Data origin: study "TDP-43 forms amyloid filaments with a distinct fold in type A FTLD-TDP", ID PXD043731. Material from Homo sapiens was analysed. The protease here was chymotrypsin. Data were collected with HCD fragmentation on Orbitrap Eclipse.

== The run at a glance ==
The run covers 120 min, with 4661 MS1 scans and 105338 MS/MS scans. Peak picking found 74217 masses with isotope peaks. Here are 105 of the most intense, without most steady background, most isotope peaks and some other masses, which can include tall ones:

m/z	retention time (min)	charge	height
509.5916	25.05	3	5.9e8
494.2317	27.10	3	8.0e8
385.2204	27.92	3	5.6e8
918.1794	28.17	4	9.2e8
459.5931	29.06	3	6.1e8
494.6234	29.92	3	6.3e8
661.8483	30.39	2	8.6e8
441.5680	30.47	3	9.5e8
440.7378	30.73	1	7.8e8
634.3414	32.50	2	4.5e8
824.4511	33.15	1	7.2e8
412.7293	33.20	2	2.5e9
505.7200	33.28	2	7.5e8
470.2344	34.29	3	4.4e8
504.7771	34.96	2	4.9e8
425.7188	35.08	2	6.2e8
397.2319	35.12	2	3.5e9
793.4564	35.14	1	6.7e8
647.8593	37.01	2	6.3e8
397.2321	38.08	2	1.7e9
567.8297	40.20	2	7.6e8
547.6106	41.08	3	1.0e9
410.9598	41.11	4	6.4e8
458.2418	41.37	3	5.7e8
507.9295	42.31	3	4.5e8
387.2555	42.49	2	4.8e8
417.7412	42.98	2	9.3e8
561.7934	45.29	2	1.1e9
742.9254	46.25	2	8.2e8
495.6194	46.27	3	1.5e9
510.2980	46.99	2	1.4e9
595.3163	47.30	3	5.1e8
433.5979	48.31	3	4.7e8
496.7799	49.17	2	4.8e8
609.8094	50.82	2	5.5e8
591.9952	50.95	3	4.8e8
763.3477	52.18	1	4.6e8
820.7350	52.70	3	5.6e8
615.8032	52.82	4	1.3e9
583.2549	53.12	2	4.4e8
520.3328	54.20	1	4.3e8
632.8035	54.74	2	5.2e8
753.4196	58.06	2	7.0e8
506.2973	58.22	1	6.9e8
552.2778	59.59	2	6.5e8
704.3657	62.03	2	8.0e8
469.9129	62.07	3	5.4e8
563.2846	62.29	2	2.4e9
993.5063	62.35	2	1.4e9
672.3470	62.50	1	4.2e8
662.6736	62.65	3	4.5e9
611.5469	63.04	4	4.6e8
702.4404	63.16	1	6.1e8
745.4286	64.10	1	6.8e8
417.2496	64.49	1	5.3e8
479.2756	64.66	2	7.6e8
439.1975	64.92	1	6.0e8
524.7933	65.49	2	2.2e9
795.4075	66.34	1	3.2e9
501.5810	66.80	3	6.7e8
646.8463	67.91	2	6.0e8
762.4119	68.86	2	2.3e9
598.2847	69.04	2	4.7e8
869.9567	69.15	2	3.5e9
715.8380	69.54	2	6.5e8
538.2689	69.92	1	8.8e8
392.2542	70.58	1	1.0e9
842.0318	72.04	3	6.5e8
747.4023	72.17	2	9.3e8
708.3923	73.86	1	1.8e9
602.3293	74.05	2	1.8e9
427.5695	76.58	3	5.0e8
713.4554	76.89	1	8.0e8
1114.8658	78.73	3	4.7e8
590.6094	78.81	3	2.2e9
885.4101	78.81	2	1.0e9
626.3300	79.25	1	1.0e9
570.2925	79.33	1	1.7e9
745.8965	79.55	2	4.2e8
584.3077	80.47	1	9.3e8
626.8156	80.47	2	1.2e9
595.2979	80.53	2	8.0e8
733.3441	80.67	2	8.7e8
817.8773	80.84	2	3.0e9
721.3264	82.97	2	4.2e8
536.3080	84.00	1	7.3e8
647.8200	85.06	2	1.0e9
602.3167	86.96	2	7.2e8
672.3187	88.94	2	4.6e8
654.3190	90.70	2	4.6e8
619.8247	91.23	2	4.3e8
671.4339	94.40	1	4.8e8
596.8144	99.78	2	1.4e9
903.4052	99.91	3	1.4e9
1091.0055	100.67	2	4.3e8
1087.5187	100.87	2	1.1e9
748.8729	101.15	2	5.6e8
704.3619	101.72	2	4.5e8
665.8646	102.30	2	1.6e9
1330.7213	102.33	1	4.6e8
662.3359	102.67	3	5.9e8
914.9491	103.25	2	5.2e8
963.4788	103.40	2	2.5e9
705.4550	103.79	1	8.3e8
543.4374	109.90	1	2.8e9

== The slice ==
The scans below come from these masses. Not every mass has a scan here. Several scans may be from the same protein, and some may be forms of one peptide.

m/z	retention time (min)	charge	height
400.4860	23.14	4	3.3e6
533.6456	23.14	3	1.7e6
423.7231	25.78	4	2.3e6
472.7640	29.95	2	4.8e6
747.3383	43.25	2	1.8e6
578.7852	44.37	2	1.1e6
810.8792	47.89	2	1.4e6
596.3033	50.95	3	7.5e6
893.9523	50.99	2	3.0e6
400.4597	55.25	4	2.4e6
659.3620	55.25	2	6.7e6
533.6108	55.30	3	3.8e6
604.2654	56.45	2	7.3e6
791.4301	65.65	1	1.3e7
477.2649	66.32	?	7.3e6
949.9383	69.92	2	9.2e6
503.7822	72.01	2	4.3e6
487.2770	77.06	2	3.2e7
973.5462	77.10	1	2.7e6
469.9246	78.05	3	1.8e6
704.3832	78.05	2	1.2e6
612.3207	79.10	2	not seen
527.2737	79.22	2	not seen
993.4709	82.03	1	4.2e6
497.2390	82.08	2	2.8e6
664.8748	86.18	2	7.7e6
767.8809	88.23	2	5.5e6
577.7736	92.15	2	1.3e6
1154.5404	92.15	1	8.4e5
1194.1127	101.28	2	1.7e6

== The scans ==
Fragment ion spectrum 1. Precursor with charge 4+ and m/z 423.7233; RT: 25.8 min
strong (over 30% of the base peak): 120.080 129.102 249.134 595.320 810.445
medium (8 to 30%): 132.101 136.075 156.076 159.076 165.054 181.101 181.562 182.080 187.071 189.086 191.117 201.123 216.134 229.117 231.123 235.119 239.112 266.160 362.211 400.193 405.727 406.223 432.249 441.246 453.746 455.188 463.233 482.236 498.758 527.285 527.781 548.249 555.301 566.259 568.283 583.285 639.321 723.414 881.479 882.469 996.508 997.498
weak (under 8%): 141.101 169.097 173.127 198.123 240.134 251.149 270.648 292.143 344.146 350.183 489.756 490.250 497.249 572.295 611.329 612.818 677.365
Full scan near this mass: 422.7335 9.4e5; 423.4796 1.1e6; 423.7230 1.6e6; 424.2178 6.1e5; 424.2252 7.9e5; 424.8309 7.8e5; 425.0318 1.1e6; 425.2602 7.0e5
Fragment matches: y1 at 182.08, y4 at 482.24, y5 at 595.32, y6 at 723.41, y6 2+ at 362.21, y7 at 810.45, y7 2+ at 405.73, y8 at 881.48, y8 2+ at 441.25, y9 at 996.51, y9 2+ at 498.76, y10 2+ at 555.30, y11 2+ at 612.82, b2 at 266.16, b5 at 583.29, b5 2+ at 292.14, y9-H2O 2+ at 489.76, y9-NH3 2+ at 490.25, b2-NH3 at 249.13, b3-NH3 at 350.18, b5-NH3 at 566.26, int(AS) at 159.08, int(DA) at 187.07, int(SK-H2O) at 198.12, int(DL-CO) at 201.12, int(SK) at 216.13, int(DL) at 229.12, int(HT) at 239.11, int(DLD) at 344.15, int(HTTD) at 455.19, imm. Y at 136.08
Rank 1: KHTTDLDASKIRSGY, confident, 99%
Source protein: Creatine kinase U-type, mitochondrial (CKMT1A, P12532)

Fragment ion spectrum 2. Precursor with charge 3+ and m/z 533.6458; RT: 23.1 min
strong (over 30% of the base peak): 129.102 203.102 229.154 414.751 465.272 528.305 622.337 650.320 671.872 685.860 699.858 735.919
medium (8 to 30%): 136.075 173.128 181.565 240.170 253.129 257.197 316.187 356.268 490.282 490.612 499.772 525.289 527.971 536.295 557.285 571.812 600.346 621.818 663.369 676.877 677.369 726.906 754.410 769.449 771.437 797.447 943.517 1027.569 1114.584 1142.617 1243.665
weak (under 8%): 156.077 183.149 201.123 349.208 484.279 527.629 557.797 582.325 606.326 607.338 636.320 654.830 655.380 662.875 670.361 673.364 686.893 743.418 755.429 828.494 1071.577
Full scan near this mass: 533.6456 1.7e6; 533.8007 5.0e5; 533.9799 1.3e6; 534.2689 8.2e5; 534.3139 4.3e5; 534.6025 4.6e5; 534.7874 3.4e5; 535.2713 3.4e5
Fragment matches: y2 at 229.15, y3 at 316.19, y7 at 828.49, y7 2+ at 414.75, y8 at 943.52, y9 at 1071.58, y9 2+ at 536.30, y10 at 1142.62, y10 2+ at 571.81, y11 at 1243.67, y11 2+ at 622.34, y12 2+ at 671.87, y13 2+ at 735.92, b2 at 257.20, b2 2+ at 129.10, b3 at 356.27, b7 at 771.44, y13-H2O 2+ at 726.91, b2-NH3 at 240.17, b7-NH3 at 754.41, prec-NH3 3+ at 527.97, int(VT-CO) at 173.13, int(VT) at 201.12, prec-NH3 3+ 13C at 528.31
Rank 1: KKVTAQDVRKESPL, confident, 99%
Source protein: Moesin (MSN, P26038)

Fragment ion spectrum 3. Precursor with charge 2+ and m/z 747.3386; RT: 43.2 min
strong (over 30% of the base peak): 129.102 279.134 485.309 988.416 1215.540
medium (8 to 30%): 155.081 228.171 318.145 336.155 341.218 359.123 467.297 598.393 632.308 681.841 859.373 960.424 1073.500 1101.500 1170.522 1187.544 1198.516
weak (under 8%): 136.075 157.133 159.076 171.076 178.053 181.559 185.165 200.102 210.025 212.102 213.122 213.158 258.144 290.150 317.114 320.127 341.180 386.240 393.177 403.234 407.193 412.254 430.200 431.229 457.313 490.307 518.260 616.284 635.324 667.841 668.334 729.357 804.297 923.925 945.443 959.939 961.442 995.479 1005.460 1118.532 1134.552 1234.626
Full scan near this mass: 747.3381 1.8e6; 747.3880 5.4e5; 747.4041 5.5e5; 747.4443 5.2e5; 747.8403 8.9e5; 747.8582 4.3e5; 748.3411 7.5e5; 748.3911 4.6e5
Fragment matches: y2 at 279.13, y3 at 393.18, b5 at 616.28, b7 at 859.37, b8 at 988.42, b9 at 1101.50, b10 at 1215.54, b10-NH3 at 1198.52, a2 at 157.13, a8 at 960.42, a9 at 1073.50, a10 at 1187.54, int(NP) at 212.10, imm. Y at 136.08
Rank 1: ALC(+57.02)RDQDELNPY, fairly confident, 90%
Source protein: Mitochondrial import inner membrane translocase subunit TIM44 (TIMM44, O43615)

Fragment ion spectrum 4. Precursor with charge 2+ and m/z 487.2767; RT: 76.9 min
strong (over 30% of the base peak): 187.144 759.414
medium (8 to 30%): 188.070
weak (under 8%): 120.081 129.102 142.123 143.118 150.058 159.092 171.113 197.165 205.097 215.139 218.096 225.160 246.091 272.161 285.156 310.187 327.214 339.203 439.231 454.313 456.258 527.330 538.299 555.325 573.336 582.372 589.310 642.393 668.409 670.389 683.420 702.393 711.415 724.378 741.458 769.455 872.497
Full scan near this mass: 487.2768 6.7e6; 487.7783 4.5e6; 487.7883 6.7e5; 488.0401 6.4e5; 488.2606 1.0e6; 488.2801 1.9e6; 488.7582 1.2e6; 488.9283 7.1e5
Fragment matches: y1 at 205.10, y4 at 589.31, y5 at 702.39, y6 at 759.41, y7 at 872.50, b2 at 215.14, b3 at 272.16, b6 at 670.39, b7 at 769.46, a2 at 187.14, a6 at 642.39, a7 at 741.46, int(IG-CO) at 143.12, int(IG) at 171.11, int(GLR) at 327.21, int(GLRE) at 456.26, imm. W at 159.09
Rank 1: TIGLREVW, confident, 99%
Source protein: Moesin (MSN, P26038) (or a close relative)

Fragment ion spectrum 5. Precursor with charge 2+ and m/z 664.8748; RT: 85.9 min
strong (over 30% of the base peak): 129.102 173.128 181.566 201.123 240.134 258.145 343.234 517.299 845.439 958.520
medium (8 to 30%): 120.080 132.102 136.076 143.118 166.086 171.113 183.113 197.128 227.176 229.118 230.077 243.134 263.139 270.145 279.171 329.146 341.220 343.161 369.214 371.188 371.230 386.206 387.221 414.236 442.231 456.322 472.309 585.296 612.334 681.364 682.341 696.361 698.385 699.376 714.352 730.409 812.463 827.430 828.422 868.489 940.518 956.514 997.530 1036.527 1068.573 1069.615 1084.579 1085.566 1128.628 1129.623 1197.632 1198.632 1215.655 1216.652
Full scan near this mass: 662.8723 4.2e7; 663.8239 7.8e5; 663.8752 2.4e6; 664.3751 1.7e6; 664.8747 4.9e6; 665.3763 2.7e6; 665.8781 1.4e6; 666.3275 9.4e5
Fragment matches: y1 at 132.10, y4 at 517.30, y6 at 730.41, y7 at 845.44, y8 at 958.52, y10 at 1128.63, y11 at 1215.66, b2 at 201.12, b3 at 258.15, b4 at 371.23, y2-H2O at 243.13, y7-H2O at 827.43, y8-H2O at 940.52, y11-NH3 at 1198.63, b2-H2O at 183.11, b3-H2O at 240.13, b7-NH3 at 696.36, a2 at 173.13, a4 at 343.23, int(GL-CO) at 143.12, int(GL) at 171.11, int(LL) at 227.18, int(LD) at 229.12, int(DN) at 230.08, int(DNV) at 329.15, int(LDN) at 343.16, int(KQE) at 386.21, int(LDNV) at 442.23, y10 13C at 1129.62, y11 13C at 1216.65
Rank 1: LSGLLDNVKQEL, confident, 99%
Source protein: Mitochondrial import inner membrane translocase subunit TIM44 (TIMM44, O43615)

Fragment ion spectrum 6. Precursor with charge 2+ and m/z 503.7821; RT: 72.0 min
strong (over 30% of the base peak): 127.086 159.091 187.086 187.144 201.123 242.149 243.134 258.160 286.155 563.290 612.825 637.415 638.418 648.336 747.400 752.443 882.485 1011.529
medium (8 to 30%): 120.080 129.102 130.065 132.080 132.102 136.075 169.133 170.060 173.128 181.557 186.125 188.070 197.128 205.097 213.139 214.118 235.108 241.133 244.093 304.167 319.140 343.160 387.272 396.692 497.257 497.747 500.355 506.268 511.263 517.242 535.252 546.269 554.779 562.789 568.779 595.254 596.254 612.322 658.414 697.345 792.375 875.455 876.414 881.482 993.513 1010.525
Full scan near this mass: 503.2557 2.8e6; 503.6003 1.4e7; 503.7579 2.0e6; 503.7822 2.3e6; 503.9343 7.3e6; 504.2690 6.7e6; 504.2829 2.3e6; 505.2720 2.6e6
Fragment matches: y1 at 132.10, b2 at 186.13, b5 at 535.25, b6 at 648.34, b7 at 747.40, b8 at 875.46, y2-H2O at 242.15, y2-NH3 at 243.13, b5-H2O at 517.24, imm. Y at 136.08
Rank 1: KGYADIVQL, fairly confident, 85%
Source protein: Osteoclast-stimulating factor 1 (OSTF1, Q92882)

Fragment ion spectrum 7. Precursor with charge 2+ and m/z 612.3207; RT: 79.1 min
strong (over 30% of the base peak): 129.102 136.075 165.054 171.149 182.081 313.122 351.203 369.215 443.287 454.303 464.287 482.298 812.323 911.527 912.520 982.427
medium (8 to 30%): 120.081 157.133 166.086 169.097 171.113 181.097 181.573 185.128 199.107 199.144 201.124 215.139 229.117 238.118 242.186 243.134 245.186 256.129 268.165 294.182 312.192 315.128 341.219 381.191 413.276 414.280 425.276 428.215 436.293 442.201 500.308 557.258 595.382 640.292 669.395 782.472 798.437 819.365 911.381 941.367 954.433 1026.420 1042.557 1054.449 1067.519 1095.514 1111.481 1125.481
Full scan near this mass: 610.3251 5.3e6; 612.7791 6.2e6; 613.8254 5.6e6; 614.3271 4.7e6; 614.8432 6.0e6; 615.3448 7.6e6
Fragment matches: y1 at 182.08, y2 at 313.12, b2 at 242.19, b6 at 669.40, b7 at 782.47, b8 at 911.53, b9 at 1042.56, imm. Y at 136.08
Rank 1: LKIAQDLEMY, confident, 99%
Source protein: Moesin (MSN, P26038) (or a close relative)

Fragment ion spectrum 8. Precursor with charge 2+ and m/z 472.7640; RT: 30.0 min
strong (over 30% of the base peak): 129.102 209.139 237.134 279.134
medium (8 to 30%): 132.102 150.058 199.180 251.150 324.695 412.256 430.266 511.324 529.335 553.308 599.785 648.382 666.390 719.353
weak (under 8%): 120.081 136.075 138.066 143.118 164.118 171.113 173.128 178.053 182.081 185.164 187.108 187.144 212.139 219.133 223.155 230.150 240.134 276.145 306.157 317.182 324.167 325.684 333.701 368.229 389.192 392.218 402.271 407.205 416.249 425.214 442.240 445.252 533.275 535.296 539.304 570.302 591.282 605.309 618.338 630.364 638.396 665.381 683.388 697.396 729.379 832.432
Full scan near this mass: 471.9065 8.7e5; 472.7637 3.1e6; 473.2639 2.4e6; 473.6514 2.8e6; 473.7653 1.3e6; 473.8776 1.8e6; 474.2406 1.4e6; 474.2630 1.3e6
Fragment matches: y1 at 182.08, y2 at 279.13, y3 at 392.22, b2 at 237.13, b3 at 324.17, b4 at 425.21, b5 at 553.31, b6 at 666.39, b6 2+ at 333.70, b3-H2O at 306.16, b4-H2O at 407.21, b5-H2O at 535.30, b6-H2O at 648.38, b6-H2O 2+ at 324.70, a2 at 209.14, a6 at 638.40, int(VS) at 187.11, int(TK-H2O) at 212.14, int(TK) at 230.15, int(STK) at 317.18, int(VSTK) at 416.25, int(STKL) at 430.27, imm. Y at 136.08
Rank 1: HVSTKLPY, confident, 99%
Source protein: Rap1 GTPase-activating protein 1 (RAP1GAP, P47736)

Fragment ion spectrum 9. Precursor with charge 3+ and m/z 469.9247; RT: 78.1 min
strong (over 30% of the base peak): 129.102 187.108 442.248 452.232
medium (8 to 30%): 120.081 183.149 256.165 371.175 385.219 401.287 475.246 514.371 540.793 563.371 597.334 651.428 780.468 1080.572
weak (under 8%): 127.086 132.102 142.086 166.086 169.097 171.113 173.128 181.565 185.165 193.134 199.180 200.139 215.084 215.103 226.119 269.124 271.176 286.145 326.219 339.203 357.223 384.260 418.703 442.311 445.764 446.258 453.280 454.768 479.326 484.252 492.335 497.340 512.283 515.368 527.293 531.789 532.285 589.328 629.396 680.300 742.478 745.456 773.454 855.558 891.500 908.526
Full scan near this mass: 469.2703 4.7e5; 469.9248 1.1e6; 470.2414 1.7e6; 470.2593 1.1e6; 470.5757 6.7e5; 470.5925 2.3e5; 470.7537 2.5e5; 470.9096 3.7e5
Fragment matches: y1 at 132.10, y3 at 401.29, y4 at 514.37, y5 at 651.43, y5 2+ at 326.22, y6 at 780.47, y7 at 908.53, y7 2+ at 454.77, y8 2+ at 512.28, y9 at 1080.57, y9 2+ at 540.79, y10 2+ at 597.33, b2 at 215.10, y3-NH3 at 384.26, y4-NH3 at 497.34, y7-NH3 at 891.50, y7-H2O 2+ at 445.76, y7-NH3 2+ at 446.26, y9-H2O 2+ at 531.79, y9-NH3 2+ at 532.29, a2 at 187.11
Rank 1: DVIGDQEHLRLL, confident, 99%
Source protein: Rap1 GTPase-activating protein 1 (RAP1GAP, P47736)

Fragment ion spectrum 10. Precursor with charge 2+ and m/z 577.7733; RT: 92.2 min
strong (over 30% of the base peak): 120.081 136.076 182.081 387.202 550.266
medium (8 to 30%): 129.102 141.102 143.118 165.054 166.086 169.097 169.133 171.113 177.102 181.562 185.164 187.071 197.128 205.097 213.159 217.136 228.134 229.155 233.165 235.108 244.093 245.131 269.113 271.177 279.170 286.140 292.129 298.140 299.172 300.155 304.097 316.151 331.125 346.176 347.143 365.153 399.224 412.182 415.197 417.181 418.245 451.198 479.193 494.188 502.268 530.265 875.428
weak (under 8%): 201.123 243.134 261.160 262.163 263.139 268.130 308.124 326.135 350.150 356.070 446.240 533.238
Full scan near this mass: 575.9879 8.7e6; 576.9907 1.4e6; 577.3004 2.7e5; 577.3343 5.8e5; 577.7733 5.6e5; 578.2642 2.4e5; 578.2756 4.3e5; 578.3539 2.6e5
Fragment matches: y1 at 182.08, y2 at 269.11, y3 at 326.14, b2 at 245.13, b4 at 417.18, b5 at 530.27, y3-H2O at 308.12, y5-H2O at 494.19, a2 at 217.14, a5 at 502.27, imm. Y at 136.08
Rank 1: LMGDLLGEGSY, confident, 98%
Source protein: Serine/threonine-protein kinase STK11 (STK11, Q15831)

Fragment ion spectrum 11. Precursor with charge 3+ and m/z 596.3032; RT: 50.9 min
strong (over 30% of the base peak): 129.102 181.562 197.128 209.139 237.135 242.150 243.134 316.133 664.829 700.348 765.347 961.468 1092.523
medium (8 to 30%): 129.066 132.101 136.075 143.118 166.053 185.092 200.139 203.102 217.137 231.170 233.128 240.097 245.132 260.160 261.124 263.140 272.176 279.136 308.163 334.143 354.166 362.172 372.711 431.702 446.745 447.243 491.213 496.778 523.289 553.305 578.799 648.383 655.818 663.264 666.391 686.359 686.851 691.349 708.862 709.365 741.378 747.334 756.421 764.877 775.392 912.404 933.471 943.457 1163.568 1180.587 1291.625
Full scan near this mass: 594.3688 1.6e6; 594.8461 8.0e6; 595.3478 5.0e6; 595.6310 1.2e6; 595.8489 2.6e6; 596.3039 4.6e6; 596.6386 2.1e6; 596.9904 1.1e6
Relative to scan 8, the neutral mass is about 842.37 Da heavier. Shared peaks include that scan's b2, b5 and b6.
Fragment matches: y1 at 132.10, y2 at 260.16, b2 at 237.14, b5 at 553.31, b6 at 666.39, b10 2+ at 578.80, b12 2+ at 664.83, b13 2+ at 700.35, y2-H2O at 242.15, y2-NH3 at 243.13, b6-H2O at 648.38, b12-H2O 2+ at 655.82, b13-H2O 2+ at 691.35, a2 at 209.14, int(PYT) at 362.17, int(PYTE) at 491.21, int(PYTEGD) at 663.26, imm. Y at 136.08
Rank 1: HVSTKLPYTEGDAQQL, confident, 99%
Source protein: Rap1 GTPase-activating protein 1 (RAP1GAP, P47736)

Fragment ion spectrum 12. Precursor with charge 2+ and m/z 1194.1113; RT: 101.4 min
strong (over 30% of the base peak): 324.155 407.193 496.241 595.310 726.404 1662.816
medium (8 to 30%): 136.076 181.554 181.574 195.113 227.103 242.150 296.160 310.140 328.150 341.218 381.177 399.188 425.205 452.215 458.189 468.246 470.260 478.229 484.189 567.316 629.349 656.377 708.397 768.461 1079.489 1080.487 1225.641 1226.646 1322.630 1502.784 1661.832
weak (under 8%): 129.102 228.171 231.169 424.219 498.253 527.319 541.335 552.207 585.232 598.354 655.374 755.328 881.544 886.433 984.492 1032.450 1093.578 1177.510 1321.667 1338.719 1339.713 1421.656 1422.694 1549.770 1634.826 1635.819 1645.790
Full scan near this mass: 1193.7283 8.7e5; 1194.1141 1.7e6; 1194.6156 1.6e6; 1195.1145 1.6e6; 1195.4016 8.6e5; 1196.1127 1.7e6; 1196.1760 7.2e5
Fragment matches: y2 at 231.17, y6 at 629.35, y7 at 726.40, y8 at 886.43, b2 at 242.15, b3 at 341.22, b5 at 598.35, b6 at 655.37, b7 at 768.46, b8 at 881.54, b11 at 1225.64, b12 at 1338.72, b14 at 1661.83, y7-H2O at 708.40, b10-NH3 at 1093.58, int(PET-H2O) at 310.14, int(PPE) at 324.16, int(PET) at 328.15, int(PETA) at 399.19, int(PPET) at 425.21, int(LNDD) at 458.19, int(C(+57.02)PPE) at 484.19, int(PPETA) at 496.24, int(PETAV) at 498.25, int(PPETAV) at 595.31, imm. Y at 136.08, b11 13C at 1226.65, b12 13C at 1339.71
Rank 1: LQVKEGILNDDIYC(+57.02)PPETAVL, confident, 99%
Source protein: Moesin (MSN, P26038)

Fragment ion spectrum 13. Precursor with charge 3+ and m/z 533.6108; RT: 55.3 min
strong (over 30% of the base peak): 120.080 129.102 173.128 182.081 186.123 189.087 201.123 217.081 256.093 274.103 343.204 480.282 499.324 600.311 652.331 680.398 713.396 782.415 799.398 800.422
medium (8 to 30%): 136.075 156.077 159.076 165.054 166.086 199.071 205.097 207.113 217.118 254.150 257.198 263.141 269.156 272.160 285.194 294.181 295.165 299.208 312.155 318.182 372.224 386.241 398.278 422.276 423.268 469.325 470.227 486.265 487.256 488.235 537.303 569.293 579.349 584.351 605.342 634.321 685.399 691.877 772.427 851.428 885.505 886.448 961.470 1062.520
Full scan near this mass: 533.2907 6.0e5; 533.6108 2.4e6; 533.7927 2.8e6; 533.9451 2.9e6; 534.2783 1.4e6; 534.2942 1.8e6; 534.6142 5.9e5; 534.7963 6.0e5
Fragment matches: y1 at 166.09, y2 at 294.18, y3 at 422.28, y4 at 537.30, y4 2+ at 269.16, y5 at 652.33, y6 at 799.40, y11 2+ at 691.88, b2 at 217.08, b4 at 486.27, b5 at 600.31, b6 at 713.40, b7 at 800.42, b9 at 1062.52, y5-H2O at 634.32, b2-H2O at 199.07, b3-H2O at 312.16, b7-H2O at 782.42, a2 at 189.09, a6 at 685.40, a7 at 772.43, int(DKK) at 372.22, imm. F at 120.08
Rank 1: SEIRNISFN(+0.98)DKKF, confident, 99%
Source protein: Moesin (MSN, P26038) (or a close relative)

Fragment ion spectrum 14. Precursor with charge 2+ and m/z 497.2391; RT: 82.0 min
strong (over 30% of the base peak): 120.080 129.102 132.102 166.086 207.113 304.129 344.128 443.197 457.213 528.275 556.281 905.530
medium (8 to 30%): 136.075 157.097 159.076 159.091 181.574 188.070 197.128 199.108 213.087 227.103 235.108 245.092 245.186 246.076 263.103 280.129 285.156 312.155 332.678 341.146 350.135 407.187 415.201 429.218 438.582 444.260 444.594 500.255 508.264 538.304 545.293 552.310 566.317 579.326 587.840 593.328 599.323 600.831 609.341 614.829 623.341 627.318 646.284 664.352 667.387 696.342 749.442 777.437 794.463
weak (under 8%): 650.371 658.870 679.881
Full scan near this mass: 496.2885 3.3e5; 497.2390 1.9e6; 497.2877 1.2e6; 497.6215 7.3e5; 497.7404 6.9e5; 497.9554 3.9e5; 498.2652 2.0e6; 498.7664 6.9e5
Fragment matches: y1 at 166.09, y2 at 280.13, b2 at 197.13, b3 at 312.16, b4 at 443.20, b5 at 556.28, b6 at 627.32, y2-NH3 at 263.10, y3-NH3 at 350.14, b7-H2O at 696.34, a4 at 415.20, a6 at 599.32, int(PDM) at 344.13, int(PDMI) at 457.21, imm. F at 120.08
Rank 1: VPDMIASNF, confident, 99%
Source protein: Rap1 GTPase-activating protein 1 (RAP1GAP, P47736) (or a close relative)

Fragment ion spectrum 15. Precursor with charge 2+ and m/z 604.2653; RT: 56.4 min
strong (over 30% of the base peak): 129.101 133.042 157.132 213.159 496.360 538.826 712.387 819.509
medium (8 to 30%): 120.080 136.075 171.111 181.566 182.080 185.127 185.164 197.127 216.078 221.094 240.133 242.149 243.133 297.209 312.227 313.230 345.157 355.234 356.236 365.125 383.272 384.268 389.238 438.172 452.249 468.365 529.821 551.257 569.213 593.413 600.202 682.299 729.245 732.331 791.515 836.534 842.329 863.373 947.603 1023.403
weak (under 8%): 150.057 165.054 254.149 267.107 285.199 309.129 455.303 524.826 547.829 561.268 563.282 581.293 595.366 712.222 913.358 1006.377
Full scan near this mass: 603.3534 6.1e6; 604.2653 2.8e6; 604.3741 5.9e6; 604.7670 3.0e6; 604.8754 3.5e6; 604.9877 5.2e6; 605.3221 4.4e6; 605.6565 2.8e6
Fragment matches: y1 at 182.08, y4 at 561.27, y6 at 732.33, y7 at 863.37, y8 at 1023.40, b2 at 185.13, b3 at 345.16, b8 at 913.36, y8-NH3 at 1006.38, a2 at 157.13, imm. C(cam) at 133.04, imm. Y at 136.08
Rank 1: ALC(+57.02)MGNHELY, fairly confident, 90%
Source protein: Moesin (MSN, P26038) (or a close relative)

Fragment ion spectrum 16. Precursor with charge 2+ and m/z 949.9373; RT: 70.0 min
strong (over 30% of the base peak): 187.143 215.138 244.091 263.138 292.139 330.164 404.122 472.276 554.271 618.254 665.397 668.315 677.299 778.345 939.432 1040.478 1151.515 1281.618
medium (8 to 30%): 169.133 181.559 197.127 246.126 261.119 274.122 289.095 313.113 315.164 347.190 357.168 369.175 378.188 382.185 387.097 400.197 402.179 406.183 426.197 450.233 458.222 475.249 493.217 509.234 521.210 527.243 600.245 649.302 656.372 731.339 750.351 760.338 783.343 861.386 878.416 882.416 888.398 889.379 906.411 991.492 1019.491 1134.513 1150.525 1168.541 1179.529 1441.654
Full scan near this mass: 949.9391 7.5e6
Fragment matches: y2 at 263.14, y3 at 400.20, y5 at 554.27, y6 at 668.32, y7 at 783.34, y8 at 882.42, y9 at 939.43, y10 at 1040.48, y11 at 1168.54, y12 at 1281.62, y13 at 1441.65, b2 at 215.14, b3 at 330.16, b4 at 458.22, b5 at 618.25, b6 at 731.34, y3-H2O at 382.19, y11-H2O at 1150.53, y11-NH3 at 1151.52, b2-H2O at 197.13, b5-H2O at 600.25, a2 at 187.14, int(DQ) at 244.09, int(C(+57.02)I-CO) at 246.13, int(C(+57.02)I) at 274.12, int(QC(+57.02)) at 289.10, int(PGH) at 292.14, int(QC(+57.02)I) at 402.18, int(DQC(+57.02)) at 404.12, int(NPGH) at 406.18, int(VDNP) at 426.20
Rank 1: TLDQC(+57.02)IQTGVDNPGHPF, confident, 99%
Source protein: Creatine kinase U-type, mitochondrial (CKMT1A, P12532) (or a close relative)

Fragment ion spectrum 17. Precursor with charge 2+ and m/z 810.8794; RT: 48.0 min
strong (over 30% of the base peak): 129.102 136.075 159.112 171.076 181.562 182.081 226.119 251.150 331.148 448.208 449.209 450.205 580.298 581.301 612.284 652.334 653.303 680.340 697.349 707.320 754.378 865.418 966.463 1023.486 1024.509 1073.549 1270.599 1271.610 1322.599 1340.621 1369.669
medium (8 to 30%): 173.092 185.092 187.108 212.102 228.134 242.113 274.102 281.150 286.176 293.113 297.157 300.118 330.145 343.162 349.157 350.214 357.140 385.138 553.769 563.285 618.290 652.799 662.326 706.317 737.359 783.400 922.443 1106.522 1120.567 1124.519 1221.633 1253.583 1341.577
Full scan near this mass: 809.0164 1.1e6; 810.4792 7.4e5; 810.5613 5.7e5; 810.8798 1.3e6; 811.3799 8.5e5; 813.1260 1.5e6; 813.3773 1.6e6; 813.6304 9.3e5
Fragment matches: y1 at 182.08, y2 at 281.15, b3 at 228.13, b4 at 343.16, b7 at 680.34, b8 at 737.36, b9 at 865.42, b10 at 966.46, b11 at 1023.49, b12 at 1124.52, b13 at 1253.58, b14 at 1340.62, b7-H2O at 662.33, b12-H2O at 1106.52, b12-H2O 2+ at 553.77, b13-H2O 2+ at 618.29, b14-H2O at 1322.60, imm. Y at 136.08
Rank 1: GGLDVTHGQTGTESVY, confident, 99%
Source protein: Rap1 GTPase-activating protein 1 (RAP1GAP, P47736)

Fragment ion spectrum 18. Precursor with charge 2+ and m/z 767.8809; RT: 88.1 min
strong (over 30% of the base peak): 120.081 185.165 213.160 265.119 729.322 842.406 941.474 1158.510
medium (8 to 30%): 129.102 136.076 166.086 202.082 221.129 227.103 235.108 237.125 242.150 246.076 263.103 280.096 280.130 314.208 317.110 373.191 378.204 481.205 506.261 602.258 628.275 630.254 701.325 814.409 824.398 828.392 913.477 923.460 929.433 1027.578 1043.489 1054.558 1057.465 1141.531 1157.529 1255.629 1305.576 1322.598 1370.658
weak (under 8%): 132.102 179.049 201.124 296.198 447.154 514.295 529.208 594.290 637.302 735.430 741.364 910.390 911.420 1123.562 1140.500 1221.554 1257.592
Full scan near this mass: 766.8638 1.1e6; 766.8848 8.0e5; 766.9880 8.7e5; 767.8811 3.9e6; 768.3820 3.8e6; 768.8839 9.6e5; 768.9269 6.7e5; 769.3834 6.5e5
Fragment matches: y1 at 166.09, y2 at 280.13, y4 at 481.21, y5 at 594.29, y10 at 1221.55, y11 at 1322.60, b2 at 213.16, b3 at 314.21, b7 at 842.41, b8 at 941.47, b9 at 1054.56, b11 at 1255.63, y2-NH3 at 263.10, y9-NH3 at 1057.47, y11-NH3 at 1305.58, b3-H2O at 296.20, b7-H2O at 824.40, b8-H2O at 923.46, a2 at 185.17, a7 at 814.41, a8 at 913.48, int(VT) at 201.12, int(SN) at 202.08, int(FDEH) at 529.21, imm. F at 120.08
Rank 1: IVTFDEHVISNNF, confident, 99%
Source protein: Rap1 GTPase-activating protein 1 (RAP1GAP, P47736)

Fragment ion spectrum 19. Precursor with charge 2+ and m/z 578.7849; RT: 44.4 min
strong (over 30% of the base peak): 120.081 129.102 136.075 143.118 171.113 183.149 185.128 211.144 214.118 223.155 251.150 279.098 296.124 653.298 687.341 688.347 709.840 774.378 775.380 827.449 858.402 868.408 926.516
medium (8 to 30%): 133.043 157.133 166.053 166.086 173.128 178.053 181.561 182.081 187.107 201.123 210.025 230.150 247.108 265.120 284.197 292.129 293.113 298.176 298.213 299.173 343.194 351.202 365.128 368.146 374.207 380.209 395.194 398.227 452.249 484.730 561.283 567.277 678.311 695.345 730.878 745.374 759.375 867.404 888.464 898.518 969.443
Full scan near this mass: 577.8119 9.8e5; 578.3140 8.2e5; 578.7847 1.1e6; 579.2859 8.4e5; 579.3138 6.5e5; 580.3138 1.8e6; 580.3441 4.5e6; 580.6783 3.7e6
Fragment matches: y1 at 166.09, y3 at 351.20, y4 at 452.25, y5 at 567.28, y6 at 695.35, y7 at 858.40, b2 at 171.11, b3 at 299.17, y6-NH3 at 678.31, y8-NH3 at 969.44, y8-H2O 2+ at 484.73, a2 at 143.12, imm. F at 120.08, imm. Y at 136.08
Rank 1: GLQYQDTKGF, confident, 99%
Source protein: Moesin (MSN, P26038)

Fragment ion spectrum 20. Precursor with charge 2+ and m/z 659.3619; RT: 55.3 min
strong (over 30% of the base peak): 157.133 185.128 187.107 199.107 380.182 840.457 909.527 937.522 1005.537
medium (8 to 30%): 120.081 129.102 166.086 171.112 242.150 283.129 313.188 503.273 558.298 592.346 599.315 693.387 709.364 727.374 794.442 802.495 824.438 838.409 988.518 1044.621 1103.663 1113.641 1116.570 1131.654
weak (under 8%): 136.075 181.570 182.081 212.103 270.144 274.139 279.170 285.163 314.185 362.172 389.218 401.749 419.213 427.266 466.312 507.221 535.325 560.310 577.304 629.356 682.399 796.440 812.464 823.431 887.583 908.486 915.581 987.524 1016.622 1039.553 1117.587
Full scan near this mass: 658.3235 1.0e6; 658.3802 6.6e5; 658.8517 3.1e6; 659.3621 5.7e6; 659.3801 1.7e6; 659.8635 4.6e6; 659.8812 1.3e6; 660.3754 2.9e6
Fragment matches: y1 at 166.09, y2 at 279.17, y4 at 535.33, y5 at 592.35, y6 at 693.39, y7 at 794.44, y8 at 908.49, y9 at 1005.54, y9 2+ at 503.27, b2 at 185.13, b3 at 313.19, b10 at 1039.55, y3-H2O at 389.22, y9-H2O at 987.52, y9-NH3 at 988.52, y10-NH3 at 1116.57, y10-H2O 2+ at 558.30, a2 at 157.13, int(GKQL) at 427.27, int(PNTTGK) at 599.32, imm. F at 120.08
Rank 1: AIQPNTTGKQLF, confident, 99%
Source protein: Moesin (MSN, P26038) (or a close relative)

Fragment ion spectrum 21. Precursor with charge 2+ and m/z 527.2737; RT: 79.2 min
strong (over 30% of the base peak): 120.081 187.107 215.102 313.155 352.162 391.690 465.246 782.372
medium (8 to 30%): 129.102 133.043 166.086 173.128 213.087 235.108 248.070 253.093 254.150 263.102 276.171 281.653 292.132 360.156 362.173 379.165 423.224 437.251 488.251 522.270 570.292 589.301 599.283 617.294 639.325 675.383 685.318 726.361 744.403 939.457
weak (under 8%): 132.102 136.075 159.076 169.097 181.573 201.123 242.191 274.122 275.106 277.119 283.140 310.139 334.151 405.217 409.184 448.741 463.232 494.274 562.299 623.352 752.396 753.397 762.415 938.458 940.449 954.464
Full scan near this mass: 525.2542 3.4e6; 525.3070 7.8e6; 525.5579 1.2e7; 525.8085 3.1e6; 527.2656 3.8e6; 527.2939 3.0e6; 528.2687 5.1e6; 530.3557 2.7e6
Fragment matches: y1 at 132.10, y2 at 292.13, y3 at 379.17, y5 at 589.30, b2 at 253.09, b3 at 352.16, b4 at 465.25, b5 at 562.30, b5 2+ at 281.65, b6 at 675.38, b7 at 762.42, y2-H2O at 274.12, b3-H2O at 334.15, b7-H2O at 744.40, a4 at 437.25, imm. C(cam) at 133.04
Rank 1: HDVIPISC(+57.02)L, confident, 99%
Source protein: Rap1 GTPase-activating protein 1 (RAP1GAP, P47736)

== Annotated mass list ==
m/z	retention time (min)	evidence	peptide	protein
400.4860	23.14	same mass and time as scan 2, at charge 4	KKVTAQDVRKESPL	MSN
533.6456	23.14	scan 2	KKVTAQDVRKESPL	MSN
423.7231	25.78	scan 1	KHTTDLDASKIRSGY	CKMT1A
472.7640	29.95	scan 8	HVSTKLPY	RAP1GAP
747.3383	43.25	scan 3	ALC(+57.02)RDQDELNPY	TIMM44
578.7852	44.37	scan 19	GLQYQDTKGF	MSN
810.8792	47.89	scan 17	GGLDVTHGQTGTESVY	RAP1GAP
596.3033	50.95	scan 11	HVSTKLPYTEGDAQQL	RAP1GAP
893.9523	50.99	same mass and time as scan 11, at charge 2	HVSTKLPYTEGDAQQL	RAP1GAP
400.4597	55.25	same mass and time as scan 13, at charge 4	SEIRNISFN(+0.98)DKKF	MSN (or a close relative)
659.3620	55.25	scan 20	AIQPNTTGKQLF	MSN (or a close relative)
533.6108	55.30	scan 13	SEIRNISFN(+0.98)DKKF	MSN (or a close relative)
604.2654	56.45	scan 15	ALC(+57.02)MGNHELY	MSN (or a close relative)
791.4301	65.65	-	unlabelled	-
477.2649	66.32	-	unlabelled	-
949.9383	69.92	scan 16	TLDQC(+57.02)IQTGVDNPGHPF	CKMT1A (or a close relative)
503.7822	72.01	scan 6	KGYADIVQL	OSTF1
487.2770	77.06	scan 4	TIGLREVW	MSN (or a close relative)
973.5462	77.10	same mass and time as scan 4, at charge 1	TIGLREVW	MSN (or a close relative)
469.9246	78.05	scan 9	DVIGDQEHLRLL	RAP1GAP
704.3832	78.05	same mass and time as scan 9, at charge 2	DVIGDQEHLRLL	RAP1GAP
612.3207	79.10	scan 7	LKIAQDLEMY	MSN (or a close relative)
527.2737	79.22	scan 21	HDVIPISC(+57.02)L	RAP1GAP
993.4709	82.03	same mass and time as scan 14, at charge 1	VPDMIASNF	RAP1GAP (or a close relative)
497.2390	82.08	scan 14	VPDMIASNF	RAP1GAP (or a close relative)
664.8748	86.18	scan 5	LSGLLDNVKQEL	TIMM44
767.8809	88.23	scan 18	IVTFDEHVISNNF	RAP1GAP
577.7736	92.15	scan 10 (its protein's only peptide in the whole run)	LMGDLLGEGSY	STK11 (rests on one peptide)
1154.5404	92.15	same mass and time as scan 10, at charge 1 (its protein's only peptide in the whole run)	LMGDLLGEGSY	STK11 (rests on one peptide)
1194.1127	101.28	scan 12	LQVKEGILNDDIYC(+57.02)PPETAVL	MSN

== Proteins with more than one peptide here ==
- Scans 1 and 16: 2 peptides of Creatine kinase U-type, mitochondrial (CKMT1A, P12532). These scans cover residues 85-101 and 139-153 of its 417 residues. 1 of the peptides could also come from a close relative.
- Scans 2, 4, 7, 12, 13, 15, 19 and 20: 8 peptides of Moesin (MSN, P26038). These scans cover residues 19-30, 36-43, 46-55, 63-76, 104-124, 192-201, 243-255 and 282-291 of its 577 residues. 5 of the peptides could also come from a close relative.
- Scans 3 and 5: 2 peptides of Mitochondrial import inner membrane translocase subunit TIM44 (TIMM44, O43615). These scans cover residues 60-71 and 424-435 of its 452 residues.
- Scans 8, 9, 11, 14, 17, 18 and 21: 7 peptides of Rap1 GTPase-activating protein 1 (RAP1GAP, P47736). These scans cover residues 119-130, 139-147, 181-193, 241-256, 267-282 and 305-313 of its 663 residues. 1 of the peptides could also come from a close relative.